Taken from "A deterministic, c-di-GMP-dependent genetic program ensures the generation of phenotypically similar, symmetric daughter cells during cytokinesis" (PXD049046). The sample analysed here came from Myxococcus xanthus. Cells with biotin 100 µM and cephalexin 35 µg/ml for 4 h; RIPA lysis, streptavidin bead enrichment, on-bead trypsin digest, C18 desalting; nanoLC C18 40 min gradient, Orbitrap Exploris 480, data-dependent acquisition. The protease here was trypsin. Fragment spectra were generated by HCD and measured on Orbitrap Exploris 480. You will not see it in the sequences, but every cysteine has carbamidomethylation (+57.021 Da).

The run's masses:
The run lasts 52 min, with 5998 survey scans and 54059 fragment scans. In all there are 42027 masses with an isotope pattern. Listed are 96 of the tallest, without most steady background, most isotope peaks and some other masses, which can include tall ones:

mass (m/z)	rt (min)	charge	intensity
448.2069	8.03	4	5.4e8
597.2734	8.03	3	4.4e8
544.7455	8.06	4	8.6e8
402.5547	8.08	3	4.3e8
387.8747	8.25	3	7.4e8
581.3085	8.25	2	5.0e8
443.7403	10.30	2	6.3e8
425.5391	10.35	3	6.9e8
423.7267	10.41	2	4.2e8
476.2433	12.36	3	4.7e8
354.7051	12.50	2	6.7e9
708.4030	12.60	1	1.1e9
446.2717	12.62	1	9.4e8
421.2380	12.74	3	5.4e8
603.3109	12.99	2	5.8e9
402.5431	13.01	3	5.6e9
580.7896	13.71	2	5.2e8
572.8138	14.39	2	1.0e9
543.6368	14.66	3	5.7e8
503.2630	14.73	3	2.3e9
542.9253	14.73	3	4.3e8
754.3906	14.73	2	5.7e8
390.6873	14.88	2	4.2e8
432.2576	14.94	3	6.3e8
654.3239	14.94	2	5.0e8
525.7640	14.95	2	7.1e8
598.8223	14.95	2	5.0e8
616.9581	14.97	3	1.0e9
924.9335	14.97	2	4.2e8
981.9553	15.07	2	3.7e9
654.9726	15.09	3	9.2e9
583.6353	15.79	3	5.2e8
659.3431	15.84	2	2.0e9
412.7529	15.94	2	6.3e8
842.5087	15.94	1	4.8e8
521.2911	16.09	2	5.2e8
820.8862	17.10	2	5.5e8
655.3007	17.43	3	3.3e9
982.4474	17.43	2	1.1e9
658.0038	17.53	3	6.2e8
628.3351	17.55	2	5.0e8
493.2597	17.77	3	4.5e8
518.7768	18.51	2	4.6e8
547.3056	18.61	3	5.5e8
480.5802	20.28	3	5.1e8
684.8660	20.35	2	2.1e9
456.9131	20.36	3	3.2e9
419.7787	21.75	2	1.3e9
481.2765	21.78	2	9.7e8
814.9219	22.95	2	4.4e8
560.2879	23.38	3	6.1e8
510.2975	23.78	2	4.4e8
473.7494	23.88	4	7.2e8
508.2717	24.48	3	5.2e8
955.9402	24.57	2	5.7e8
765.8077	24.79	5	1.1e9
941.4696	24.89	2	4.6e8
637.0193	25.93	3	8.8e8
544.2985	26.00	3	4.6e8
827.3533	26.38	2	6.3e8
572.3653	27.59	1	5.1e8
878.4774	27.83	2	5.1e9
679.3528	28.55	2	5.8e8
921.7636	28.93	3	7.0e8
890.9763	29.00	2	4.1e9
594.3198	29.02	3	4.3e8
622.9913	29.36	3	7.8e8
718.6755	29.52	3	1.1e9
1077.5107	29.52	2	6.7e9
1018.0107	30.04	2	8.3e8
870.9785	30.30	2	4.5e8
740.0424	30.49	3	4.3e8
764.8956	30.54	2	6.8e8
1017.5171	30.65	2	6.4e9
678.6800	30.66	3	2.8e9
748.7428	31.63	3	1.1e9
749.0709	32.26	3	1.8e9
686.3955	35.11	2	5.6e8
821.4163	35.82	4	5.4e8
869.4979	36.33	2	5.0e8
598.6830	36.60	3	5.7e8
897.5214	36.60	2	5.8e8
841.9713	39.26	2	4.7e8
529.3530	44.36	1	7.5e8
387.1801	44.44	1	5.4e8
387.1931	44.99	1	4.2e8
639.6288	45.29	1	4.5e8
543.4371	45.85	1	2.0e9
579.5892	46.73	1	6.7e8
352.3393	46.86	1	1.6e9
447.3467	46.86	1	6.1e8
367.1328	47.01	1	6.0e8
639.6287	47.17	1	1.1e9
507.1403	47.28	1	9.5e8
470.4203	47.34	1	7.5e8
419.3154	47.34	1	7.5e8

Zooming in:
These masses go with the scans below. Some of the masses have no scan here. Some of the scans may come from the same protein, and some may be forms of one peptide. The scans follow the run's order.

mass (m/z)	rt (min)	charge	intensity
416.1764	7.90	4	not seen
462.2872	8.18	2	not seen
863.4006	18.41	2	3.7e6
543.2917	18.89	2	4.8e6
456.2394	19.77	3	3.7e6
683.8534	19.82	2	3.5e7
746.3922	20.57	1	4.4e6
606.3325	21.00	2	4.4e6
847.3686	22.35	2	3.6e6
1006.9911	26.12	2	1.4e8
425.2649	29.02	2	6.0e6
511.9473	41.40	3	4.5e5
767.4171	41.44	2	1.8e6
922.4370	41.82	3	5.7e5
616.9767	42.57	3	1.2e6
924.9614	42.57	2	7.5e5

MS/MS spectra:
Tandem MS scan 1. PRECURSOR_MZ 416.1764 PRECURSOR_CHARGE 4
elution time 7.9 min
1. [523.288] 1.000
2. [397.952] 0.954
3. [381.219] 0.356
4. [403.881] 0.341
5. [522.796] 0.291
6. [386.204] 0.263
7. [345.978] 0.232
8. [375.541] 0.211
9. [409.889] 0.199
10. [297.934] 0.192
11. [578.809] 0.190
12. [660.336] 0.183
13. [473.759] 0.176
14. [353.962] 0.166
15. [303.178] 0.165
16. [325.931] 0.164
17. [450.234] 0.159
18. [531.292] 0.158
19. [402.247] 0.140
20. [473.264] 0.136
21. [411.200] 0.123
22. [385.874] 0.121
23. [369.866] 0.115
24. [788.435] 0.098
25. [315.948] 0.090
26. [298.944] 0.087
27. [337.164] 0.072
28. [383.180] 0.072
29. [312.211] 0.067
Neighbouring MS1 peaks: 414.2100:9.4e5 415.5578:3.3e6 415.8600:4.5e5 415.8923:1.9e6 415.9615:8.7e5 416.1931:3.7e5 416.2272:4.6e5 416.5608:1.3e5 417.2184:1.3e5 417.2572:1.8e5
Candidate: unassigned

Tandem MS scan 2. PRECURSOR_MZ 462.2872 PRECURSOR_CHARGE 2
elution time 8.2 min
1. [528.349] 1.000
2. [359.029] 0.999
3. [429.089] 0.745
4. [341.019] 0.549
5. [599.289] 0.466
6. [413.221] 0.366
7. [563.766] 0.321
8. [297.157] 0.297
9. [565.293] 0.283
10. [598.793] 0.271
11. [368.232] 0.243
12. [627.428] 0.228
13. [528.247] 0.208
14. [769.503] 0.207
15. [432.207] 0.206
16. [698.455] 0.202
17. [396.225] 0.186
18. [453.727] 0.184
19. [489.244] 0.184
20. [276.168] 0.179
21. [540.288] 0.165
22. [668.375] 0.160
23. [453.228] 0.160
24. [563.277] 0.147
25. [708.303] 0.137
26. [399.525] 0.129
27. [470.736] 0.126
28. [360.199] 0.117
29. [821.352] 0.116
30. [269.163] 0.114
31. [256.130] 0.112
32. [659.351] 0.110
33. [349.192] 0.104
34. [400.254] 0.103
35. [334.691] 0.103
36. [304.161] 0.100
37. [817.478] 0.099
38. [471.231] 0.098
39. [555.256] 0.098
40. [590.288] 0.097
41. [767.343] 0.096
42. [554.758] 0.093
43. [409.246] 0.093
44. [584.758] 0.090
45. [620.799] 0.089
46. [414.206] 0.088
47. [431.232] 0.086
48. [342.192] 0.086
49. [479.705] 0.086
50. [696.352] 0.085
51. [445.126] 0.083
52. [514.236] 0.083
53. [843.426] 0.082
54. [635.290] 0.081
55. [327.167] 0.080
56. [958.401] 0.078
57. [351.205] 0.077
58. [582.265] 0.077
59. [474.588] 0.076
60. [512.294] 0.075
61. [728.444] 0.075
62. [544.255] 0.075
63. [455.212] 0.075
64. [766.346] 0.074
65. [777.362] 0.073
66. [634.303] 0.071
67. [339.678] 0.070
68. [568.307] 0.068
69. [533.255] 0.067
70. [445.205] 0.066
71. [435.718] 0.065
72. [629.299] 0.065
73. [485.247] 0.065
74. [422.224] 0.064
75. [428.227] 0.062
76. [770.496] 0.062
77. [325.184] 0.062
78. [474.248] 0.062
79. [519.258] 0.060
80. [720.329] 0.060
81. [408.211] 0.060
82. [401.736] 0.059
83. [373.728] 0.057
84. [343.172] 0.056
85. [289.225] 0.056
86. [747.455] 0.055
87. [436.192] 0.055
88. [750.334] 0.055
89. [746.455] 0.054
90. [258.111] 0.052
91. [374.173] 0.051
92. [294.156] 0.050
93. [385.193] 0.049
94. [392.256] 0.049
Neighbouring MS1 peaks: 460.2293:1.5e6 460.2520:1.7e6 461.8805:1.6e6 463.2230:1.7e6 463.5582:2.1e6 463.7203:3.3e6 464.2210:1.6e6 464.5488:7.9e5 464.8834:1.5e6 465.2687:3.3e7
Candidate: GPVAAGPVKK (0.90)
Source protein: LysM peptidoglycan-binding domain-containing protein (HNV28_16190, A0A7Y4IIM8)
Assigned peaks:
325.18,b4
368.23,a5
396.23,b5
528.35,y5
769.50,y8

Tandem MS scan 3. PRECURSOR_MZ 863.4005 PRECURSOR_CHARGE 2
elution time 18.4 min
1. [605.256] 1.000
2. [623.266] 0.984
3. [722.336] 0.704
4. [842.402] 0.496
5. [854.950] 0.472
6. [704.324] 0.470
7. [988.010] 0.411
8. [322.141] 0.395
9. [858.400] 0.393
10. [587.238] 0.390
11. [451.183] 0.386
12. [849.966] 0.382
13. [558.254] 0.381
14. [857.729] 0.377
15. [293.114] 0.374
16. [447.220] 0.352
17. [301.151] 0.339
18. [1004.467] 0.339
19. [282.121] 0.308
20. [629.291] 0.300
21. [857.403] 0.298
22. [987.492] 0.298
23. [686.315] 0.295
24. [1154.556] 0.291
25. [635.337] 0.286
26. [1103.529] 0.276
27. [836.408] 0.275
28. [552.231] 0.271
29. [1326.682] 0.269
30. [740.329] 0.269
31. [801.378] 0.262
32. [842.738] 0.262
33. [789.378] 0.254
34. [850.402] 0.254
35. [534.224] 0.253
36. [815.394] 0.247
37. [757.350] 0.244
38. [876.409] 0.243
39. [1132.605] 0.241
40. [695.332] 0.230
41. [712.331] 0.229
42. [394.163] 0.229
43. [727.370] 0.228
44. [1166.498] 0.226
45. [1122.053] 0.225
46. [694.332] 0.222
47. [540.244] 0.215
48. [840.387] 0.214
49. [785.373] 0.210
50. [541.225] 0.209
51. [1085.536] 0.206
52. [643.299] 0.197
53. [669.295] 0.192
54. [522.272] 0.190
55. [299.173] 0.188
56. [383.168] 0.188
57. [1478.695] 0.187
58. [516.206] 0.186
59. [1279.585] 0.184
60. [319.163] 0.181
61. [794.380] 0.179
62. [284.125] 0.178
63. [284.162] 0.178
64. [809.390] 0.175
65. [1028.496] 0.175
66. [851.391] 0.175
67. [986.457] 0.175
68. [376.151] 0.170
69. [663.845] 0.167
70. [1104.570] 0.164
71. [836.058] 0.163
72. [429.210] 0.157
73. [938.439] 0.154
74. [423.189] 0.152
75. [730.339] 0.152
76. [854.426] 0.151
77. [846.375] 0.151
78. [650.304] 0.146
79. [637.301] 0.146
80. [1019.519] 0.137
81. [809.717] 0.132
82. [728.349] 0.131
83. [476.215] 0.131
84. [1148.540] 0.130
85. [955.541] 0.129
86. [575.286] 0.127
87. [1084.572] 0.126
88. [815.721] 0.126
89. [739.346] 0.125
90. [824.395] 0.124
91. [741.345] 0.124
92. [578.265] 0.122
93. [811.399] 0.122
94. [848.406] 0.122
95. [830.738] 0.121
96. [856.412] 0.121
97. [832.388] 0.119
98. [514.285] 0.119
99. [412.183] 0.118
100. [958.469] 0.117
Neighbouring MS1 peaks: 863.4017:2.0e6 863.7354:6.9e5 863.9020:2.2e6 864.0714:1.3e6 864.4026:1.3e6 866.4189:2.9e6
Candidate: SAYETAVQSGDGLQATGA (0.99)
Source protein: Phospho-2-dehydro-3-deoxyheptonate aldolase (MXAN_3219, Q1D7F5)
Assigned peaks:
299.17,int(AVQ)
301.15,y4-H2O
319.16,y4
322.14,b3
376.15,int(YET-H2O)
394.16,int(YET)
423.19,a4
429.21,y5-H2O
447.22,y5
451.18,b4
534.22,b5-H2O
552.23,b5
605.26,b6-H2O
623.27,b6
704.32,b7-H2O
722.34,b7
789.38,y9
832.39,b8-H2O
850.40,b8
858.40,y10-H2O
876.41,y10
986.46,y11-H2O
1004.47,y11
1085.54,y12-H2O
1103.53,y12
1166.50,b12
1279.59,b13

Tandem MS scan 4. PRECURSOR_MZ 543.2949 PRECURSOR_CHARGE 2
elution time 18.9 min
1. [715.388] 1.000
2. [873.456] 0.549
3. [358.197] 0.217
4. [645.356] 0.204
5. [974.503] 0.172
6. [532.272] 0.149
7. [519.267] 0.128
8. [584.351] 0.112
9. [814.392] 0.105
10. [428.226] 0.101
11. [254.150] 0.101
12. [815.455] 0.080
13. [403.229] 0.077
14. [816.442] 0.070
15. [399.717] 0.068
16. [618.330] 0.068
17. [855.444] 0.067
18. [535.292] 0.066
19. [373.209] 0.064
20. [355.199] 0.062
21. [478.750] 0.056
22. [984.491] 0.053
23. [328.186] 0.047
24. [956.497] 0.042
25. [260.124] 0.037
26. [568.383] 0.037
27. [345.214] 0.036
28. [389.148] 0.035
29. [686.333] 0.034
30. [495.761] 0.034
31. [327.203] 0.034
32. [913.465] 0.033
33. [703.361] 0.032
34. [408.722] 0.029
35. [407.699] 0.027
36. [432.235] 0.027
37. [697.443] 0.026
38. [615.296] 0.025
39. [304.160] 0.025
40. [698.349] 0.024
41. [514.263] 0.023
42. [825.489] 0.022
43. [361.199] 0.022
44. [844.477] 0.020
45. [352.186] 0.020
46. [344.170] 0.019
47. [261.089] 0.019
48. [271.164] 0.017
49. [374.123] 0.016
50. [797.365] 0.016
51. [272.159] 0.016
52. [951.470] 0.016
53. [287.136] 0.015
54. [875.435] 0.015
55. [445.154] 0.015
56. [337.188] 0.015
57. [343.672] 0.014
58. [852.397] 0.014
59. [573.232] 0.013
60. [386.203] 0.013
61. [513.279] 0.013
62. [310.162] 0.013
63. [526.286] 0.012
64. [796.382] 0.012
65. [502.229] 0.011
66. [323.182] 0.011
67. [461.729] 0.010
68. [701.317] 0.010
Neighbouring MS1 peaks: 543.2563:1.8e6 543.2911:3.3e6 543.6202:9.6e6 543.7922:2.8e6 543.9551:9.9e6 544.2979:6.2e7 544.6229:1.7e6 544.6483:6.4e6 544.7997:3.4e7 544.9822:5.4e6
Candidate: MEQLPALQR (0.85)
Source protein: Phospho-2-dehydro-3-deoxyheptonate aldolase (MXAN_3219, Q1D7F5)
Assigned peaks:
261.09,b2
389.15,b3
502.23,b4
584.35,y5
697.44,y6
825.49,y7
Probably co-isolated: LKDEEAQVALEVER, 3+, precursor 543.62. Ions: y2 304.16, y3 403.23, y4 532.27, b5 615.30, y5 645.36, b6 686.33, b7 814.39, y7 815.46, b8 913.47, b9 984.49

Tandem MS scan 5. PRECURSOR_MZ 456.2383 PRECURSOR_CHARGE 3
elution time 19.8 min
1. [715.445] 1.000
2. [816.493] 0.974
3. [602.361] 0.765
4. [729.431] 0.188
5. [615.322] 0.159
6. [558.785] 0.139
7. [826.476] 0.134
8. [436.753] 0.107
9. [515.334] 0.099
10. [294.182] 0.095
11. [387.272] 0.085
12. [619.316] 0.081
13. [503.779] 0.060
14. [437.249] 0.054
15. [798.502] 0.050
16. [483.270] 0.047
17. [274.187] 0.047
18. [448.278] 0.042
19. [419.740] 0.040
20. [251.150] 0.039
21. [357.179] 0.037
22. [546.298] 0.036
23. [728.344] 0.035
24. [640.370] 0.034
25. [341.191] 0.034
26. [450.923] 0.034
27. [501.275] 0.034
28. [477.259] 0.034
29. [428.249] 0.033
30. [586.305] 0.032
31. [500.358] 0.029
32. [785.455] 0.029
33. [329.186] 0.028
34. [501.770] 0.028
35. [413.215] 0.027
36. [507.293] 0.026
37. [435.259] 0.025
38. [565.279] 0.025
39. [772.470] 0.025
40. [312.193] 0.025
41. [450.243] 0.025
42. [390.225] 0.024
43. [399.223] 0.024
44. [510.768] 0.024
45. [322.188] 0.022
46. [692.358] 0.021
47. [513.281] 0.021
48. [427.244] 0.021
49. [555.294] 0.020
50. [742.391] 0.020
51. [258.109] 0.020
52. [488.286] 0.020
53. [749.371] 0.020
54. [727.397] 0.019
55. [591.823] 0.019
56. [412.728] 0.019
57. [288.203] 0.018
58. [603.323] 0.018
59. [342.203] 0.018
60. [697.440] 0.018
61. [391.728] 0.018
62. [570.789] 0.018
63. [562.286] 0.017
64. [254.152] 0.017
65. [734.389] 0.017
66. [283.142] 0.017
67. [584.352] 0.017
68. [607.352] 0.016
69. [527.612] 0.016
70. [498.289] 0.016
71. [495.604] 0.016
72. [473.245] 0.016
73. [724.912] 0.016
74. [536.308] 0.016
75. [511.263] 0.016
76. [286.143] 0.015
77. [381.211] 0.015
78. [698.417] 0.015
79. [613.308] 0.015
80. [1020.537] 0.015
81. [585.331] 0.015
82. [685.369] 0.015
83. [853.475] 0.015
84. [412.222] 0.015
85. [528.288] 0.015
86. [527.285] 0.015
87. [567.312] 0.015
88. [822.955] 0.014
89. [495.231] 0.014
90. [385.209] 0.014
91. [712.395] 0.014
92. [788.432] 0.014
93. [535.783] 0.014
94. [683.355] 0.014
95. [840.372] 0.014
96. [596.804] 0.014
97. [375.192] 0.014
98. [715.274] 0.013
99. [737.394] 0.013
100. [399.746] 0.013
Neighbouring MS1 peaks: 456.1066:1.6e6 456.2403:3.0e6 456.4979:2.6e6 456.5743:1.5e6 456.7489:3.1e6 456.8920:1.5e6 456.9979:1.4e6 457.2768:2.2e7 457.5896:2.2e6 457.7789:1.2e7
Candidate: HIDEIRDALER (0.90)
Source protein: Phospho-2-dehydro-3-deoxyheptonate aldolase (MXAN_3219, Q1D7F5)
Assigned peaks:
251.15,b2
436.75,y7^2
450.24,p-H2O^3
488.29,y4
501.28,y8^2
558.79,y9^2
596.80,b10^2
615.32,y10^2
742.39,y6-NH3

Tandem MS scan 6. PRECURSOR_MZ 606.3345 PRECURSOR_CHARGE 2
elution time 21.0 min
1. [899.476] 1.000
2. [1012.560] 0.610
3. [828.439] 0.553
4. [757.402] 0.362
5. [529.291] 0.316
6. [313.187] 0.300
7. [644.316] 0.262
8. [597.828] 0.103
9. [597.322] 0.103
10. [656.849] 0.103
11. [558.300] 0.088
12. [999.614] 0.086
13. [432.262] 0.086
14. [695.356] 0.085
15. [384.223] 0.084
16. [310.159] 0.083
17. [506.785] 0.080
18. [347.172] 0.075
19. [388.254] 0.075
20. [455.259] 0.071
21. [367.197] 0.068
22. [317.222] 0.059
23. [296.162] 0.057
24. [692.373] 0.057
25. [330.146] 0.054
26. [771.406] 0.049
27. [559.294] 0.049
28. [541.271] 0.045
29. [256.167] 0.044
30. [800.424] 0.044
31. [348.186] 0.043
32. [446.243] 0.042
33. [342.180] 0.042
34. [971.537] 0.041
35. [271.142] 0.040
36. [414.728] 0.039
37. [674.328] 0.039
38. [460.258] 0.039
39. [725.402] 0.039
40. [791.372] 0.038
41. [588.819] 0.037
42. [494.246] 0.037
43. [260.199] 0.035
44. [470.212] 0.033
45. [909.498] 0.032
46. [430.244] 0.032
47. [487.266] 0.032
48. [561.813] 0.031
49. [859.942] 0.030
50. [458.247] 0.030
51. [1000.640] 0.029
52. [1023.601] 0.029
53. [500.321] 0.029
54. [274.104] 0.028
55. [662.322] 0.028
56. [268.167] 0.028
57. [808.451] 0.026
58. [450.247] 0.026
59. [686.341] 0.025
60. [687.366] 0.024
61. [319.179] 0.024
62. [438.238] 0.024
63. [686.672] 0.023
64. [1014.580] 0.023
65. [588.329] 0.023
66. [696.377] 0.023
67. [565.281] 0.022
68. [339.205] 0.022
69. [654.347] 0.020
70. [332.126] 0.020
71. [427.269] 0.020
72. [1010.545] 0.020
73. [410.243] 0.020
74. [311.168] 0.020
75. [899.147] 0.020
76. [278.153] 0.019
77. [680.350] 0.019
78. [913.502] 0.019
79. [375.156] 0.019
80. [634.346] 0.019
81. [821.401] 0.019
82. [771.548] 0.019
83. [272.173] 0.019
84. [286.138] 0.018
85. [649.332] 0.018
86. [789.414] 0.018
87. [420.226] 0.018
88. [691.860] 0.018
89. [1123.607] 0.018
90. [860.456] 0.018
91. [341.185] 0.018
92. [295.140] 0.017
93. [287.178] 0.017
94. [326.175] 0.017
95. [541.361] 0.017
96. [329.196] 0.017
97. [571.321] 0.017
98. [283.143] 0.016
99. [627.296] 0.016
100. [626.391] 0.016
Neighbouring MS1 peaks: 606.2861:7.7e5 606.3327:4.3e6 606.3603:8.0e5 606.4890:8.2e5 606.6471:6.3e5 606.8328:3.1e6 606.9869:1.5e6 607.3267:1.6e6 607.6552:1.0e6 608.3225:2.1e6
Candidate: AQIAALDK[+226.0776]R (0.90)
Source protein: Uncharacterized protein (BHS09_17305, A0AAE6G0G5)
Assigned peaks:
256.17,int(IAA)
296.16,b3-NH3
313.19,b3
367.20,b4-NH3
384.22,b4
414.73,y5^2
427.27,a5
438.24,b5-NH3
450.25,y6^2
455.26,b5
506.79,y7^2
529.29,y2
561.81,y8-H2O^2
597.32,p-H2O^2
597.83,p-H2O^2 isotope
627.30,y3-NH3
644.32,y3
757.40,y4
828.44,y5
899.48,y6
1012.56,y7

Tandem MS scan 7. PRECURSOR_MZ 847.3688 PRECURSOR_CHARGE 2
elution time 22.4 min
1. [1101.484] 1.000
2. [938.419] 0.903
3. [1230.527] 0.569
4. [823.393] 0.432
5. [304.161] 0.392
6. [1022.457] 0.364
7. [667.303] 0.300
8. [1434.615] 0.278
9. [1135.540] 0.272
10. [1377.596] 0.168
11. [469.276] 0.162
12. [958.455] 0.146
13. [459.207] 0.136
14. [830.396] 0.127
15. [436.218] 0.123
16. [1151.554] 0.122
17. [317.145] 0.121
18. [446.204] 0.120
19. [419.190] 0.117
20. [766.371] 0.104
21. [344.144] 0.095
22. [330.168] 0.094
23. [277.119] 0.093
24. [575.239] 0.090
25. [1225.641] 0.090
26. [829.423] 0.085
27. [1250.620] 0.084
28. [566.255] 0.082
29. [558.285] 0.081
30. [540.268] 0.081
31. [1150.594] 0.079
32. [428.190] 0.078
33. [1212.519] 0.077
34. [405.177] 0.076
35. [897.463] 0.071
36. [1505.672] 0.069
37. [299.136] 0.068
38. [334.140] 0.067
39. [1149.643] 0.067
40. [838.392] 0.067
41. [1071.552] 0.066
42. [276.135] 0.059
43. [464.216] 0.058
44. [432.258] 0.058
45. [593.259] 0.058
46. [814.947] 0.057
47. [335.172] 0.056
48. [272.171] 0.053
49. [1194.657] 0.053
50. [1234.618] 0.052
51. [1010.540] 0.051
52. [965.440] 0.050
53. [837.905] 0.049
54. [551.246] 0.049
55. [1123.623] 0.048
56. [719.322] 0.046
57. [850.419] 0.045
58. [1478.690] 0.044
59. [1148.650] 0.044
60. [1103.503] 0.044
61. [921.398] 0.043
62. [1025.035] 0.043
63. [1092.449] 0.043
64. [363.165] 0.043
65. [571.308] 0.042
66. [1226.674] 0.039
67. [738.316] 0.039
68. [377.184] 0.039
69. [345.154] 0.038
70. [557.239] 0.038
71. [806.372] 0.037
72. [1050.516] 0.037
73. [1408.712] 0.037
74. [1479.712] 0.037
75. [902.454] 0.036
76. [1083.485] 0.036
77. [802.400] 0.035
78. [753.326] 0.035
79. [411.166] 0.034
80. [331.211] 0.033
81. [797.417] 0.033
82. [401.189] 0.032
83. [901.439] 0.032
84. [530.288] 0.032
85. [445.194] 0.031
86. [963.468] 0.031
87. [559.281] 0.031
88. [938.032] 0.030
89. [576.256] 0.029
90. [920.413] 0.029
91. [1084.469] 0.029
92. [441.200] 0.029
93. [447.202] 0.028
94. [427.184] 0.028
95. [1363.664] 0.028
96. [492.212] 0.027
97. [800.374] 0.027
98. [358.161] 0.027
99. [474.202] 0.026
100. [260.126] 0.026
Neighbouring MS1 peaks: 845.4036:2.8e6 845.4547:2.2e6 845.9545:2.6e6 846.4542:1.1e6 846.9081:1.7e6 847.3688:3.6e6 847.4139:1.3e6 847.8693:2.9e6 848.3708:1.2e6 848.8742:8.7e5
Candidate: TSAGFEYN[+0.9840]GVTFDER (0.99)
Source protein: Phospho-2-dehydro-3-deoxyheptonate aldolase (MXAN_3219, Q1D7F5)
Assigned peaks:
260.13,b3
276.14,int(AGF)
277.12,int(FE)
299.14,b4-H2O
304.16,y2
317.15,b4
334.14,int(GFE)
363.17,int(SAGF)
405.18,int(AGFE)
419.19,y3
436.22,a5
446.20,b5-H2O
464.22,b5
551.25,y9^2
566.26,y4
575.24,b6-H2O
593.26,b6
667.30,y5
738.32,b7-H2O
753.33,y13^2
766.37,y6
806.37,y7-NH3
823.39,y7
920.41,y8-H2O
921.40,y8-NH3
938.42,y8
1083.49,y9-H2O
1084.47,y9-NH3
1101.48,y9
1212.52,y10-H2O
1230.53,y10
1377.60,y11
1434.62,y12

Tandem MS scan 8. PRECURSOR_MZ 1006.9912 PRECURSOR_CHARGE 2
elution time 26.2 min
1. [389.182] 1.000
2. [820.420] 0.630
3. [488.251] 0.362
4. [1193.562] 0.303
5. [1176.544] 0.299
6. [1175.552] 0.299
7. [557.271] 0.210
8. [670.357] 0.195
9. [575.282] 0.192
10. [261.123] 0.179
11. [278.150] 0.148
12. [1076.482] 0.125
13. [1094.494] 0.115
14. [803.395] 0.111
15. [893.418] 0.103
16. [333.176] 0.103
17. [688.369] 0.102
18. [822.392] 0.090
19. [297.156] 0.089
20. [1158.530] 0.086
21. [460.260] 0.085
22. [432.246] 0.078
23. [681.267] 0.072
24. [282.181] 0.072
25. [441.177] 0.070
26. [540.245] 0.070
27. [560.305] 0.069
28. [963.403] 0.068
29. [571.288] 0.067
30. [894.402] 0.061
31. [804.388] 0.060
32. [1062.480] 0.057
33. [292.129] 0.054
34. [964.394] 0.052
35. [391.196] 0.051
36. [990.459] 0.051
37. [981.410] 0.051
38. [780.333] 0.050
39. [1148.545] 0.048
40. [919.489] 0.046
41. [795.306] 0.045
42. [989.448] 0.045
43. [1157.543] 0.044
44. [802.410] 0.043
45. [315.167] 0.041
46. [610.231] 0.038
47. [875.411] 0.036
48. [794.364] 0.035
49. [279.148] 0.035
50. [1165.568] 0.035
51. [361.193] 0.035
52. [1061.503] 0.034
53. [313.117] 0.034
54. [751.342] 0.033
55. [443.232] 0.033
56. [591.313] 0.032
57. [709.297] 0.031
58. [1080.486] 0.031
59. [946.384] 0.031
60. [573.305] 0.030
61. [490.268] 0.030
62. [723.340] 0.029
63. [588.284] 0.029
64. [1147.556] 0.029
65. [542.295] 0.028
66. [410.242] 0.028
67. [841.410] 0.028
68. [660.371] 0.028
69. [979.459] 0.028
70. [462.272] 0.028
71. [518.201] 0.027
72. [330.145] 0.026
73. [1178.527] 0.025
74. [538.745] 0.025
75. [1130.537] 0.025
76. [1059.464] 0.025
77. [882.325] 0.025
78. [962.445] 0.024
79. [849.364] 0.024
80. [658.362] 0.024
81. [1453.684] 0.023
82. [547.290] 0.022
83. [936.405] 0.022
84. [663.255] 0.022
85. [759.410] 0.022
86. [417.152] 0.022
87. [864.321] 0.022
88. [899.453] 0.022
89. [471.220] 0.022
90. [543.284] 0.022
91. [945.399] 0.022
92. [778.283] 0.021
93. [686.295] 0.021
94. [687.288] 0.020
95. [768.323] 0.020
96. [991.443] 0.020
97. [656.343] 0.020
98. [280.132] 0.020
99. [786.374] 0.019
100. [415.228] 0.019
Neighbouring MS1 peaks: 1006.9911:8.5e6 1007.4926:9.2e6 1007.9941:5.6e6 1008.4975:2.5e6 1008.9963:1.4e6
Candidate: unknown

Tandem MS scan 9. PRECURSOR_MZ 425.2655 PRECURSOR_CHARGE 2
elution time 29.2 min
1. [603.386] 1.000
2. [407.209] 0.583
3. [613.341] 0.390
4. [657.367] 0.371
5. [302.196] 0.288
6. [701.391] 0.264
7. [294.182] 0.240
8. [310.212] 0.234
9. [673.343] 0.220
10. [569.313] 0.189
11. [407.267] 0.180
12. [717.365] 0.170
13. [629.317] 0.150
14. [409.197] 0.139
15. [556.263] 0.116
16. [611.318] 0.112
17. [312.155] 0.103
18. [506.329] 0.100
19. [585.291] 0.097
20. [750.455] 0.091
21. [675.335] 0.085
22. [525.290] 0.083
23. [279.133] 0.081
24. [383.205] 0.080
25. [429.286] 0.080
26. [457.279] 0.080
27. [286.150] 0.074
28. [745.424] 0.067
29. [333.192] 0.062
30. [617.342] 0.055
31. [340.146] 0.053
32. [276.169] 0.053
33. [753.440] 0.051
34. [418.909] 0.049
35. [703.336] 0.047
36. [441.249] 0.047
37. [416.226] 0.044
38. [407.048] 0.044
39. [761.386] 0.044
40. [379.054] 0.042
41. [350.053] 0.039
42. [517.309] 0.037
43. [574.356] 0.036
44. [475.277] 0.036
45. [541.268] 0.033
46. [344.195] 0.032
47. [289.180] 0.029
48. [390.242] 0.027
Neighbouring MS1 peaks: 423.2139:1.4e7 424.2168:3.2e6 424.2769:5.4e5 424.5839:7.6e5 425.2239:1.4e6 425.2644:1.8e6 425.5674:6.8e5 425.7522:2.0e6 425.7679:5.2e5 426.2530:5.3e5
Candidate: VFPVLFK (0.99)
Source protein: Phospho-2-dehydro-3-deoxyheptonate aldolase (MXAN_3219, Q1D7F5)
Assigned peaks:
276.17,y2-H2O
294.18,y2
302.20,y5^2
310.21,int(PVL)
344.20,b3
390.24,y3-NH3
407.27,y3
457.28,int(FPVL)
506.33,y4
603.39,y5
750.46,y6

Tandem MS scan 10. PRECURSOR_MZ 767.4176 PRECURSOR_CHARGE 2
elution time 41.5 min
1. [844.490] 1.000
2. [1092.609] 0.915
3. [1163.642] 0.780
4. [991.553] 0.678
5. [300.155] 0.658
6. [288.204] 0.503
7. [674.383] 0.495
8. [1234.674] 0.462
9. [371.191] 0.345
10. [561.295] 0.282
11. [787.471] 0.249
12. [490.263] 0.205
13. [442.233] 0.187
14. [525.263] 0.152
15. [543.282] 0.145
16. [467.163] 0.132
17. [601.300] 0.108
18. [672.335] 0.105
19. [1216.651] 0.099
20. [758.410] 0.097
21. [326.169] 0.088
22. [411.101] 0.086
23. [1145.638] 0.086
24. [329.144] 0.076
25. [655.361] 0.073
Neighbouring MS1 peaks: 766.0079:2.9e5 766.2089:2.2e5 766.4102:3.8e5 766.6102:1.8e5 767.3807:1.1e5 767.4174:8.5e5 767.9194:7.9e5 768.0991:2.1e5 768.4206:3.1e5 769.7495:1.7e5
Candidate: DALAATFGILASDLR (0.99)
Source protein: SWIM-type domain-containing protein (BHS09_00630, A0AAE6FUF1)
Assigned peaks:
288.20,y2
300.16,b3
371.19,b4
442.23,b5
490.26,y4
525.26,b6-H2O
543.28,b6
561.30,y5
672.34,b7-H2O
674.38,y6
758.41,p-H2O^2
787.47,y7
844.49,y8
991.55,y9
1092.61,y10
1145.64,y11-H2O
1163.64,y11
1216.65,y12-H2O
1234.67,y12

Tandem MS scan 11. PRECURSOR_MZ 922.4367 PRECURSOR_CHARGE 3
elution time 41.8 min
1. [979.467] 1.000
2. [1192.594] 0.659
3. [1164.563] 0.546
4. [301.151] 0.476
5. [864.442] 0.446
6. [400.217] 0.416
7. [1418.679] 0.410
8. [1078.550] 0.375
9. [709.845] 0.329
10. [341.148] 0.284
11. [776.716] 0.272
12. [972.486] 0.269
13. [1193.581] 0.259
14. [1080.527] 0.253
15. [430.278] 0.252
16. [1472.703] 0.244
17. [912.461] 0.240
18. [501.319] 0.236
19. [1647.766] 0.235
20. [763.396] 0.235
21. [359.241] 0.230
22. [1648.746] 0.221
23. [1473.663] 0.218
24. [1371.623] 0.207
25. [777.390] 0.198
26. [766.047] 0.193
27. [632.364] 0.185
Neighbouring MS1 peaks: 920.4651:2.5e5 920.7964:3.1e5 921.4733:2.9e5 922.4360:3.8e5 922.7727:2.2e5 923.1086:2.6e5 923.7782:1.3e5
Candidate: SVNVFAGLCAVDNPENVDTMMAALAR (0.99)
Source protein: Phospho-2-dehydro-3-deoxyheptonate aldolase (MXAN_3219, Q1D7F5)
Assigned peaks:
301.15,b3
341.15,int(NPE)
359.24,y3
400.22,b4
430.28,y4
501.32,y5
632.36,y6
709.85,y13^2
763.40,y7
864.44,y8
979.47,y9
1078.55,y10
1192.59,y11
1418.68,y13
1647.77,y15

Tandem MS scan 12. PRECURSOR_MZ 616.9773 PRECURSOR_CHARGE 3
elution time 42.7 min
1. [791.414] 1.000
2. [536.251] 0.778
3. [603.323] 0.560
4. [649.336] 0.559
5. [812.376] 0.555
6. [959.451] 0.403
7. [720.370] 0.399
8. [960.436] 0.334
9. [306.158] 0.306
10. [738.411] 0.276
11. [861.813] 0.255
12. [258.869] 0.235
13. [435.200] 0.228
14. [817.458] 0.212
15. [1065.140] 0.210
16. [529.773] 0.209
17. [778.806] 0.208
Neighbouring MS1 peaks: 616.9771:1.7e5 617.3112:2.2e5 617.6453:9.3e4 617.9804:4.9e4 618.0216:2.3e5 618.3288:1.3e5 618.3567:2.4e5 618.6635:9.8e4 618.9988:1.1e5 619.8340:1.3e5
Candidate: APANLTEDFVAALTEMR (0.99)
Source protein: Uncharacterized protein (BHS09_17305, A0AAE6G0G5)
Assigned peaks:
306.16,y2
435.20,y3
536.25,y4
649.34,y5
720.37,y6
791.41,y7
812.38,b8
959.45,b9

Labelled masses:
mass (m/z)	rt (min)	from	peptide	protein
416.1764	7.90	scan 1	no label	-
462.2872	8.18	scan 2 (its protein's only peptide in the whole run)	GPVAAGPVKK	LysM peptidoglycan-binding domain-containing protein (A0A7Y4IIM8) (rests on one peptide)
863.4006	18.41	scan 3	SAYETAVQSGDGLQATGA	Phospho-2-dehydro-3-deoxyheptonate aldolase (Q1D7F5)
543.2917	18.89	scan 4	MEQLPALQR	Phospho-2-dehydro-3-deoxyheptonate aldolase (Q1D7F5)
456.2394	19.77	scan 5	HIDEIRDALER	Phospho-2-dehydro-3-deoxyheptonate aldolase (Q1D7F5)
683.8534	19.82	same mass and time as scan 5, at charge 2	HIDEIRDALER	Phospho-2-dehydro-3-deoxyheptonate aldolase (Q1D7F5)
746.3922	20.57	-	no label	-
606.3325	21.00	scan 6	AQIAALDK[+226.0776]R	Uncharacterized protein (A0AAE6G0G5)
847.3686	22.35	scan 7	TSAGFEYN[+0.9840]GVTFDER	Phospho-2-dehydro-3-deoxyheptonate aldolase (Q1D7F5)
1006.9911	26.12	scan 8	no label	-
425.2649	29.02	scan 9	VFPVLFK	Phospho-2-dehydro-3-deoxyheptonate aldolase (Q1D7F5)
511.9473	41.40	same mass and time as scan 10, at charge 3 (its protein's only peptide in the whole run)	DALAATFGILASDLR	SWIM-type domain-containing protein (A0AAE6FUF1) (rests on one peptide)
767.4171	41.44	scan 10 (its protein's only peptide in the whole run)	DALAATFGILASDLR	SWIM-type domain-containing protein (A0AAE6FUF1) (rests on one peptide)
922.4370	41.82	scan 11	SVNVFAGLCAVDNPENVDTMMAALAR	Phospho-2-dehydro-3-deoxyheptonate aldolase (Q1D7F5)
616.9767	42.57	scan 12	APANLTEDFVAALTEMR	Uncharacterized protein (A0AAE6G0G5)
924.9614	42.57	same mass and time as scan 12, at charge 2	APANLTEDFVAALTEMR	Uncharacterized protein (A0AAE6G0G5)

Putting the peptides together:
- Scans 3, 4, 5, 7, 9 and 11: 6 peptides of Phospho-2-dehydro-3-deoxyheptonate aldolase (MXAN_3219, Q1D7F5). These scans cover residues 85-125, 177-187, 217-223, 340-348 and 355-372 of its 372 residues.
- Scans 6 and 12: 2 peptides of Uncharacterized protein (BHS09_17305, A0AAE6G0G5). These scans cover residues 45-70 of its 127 residues.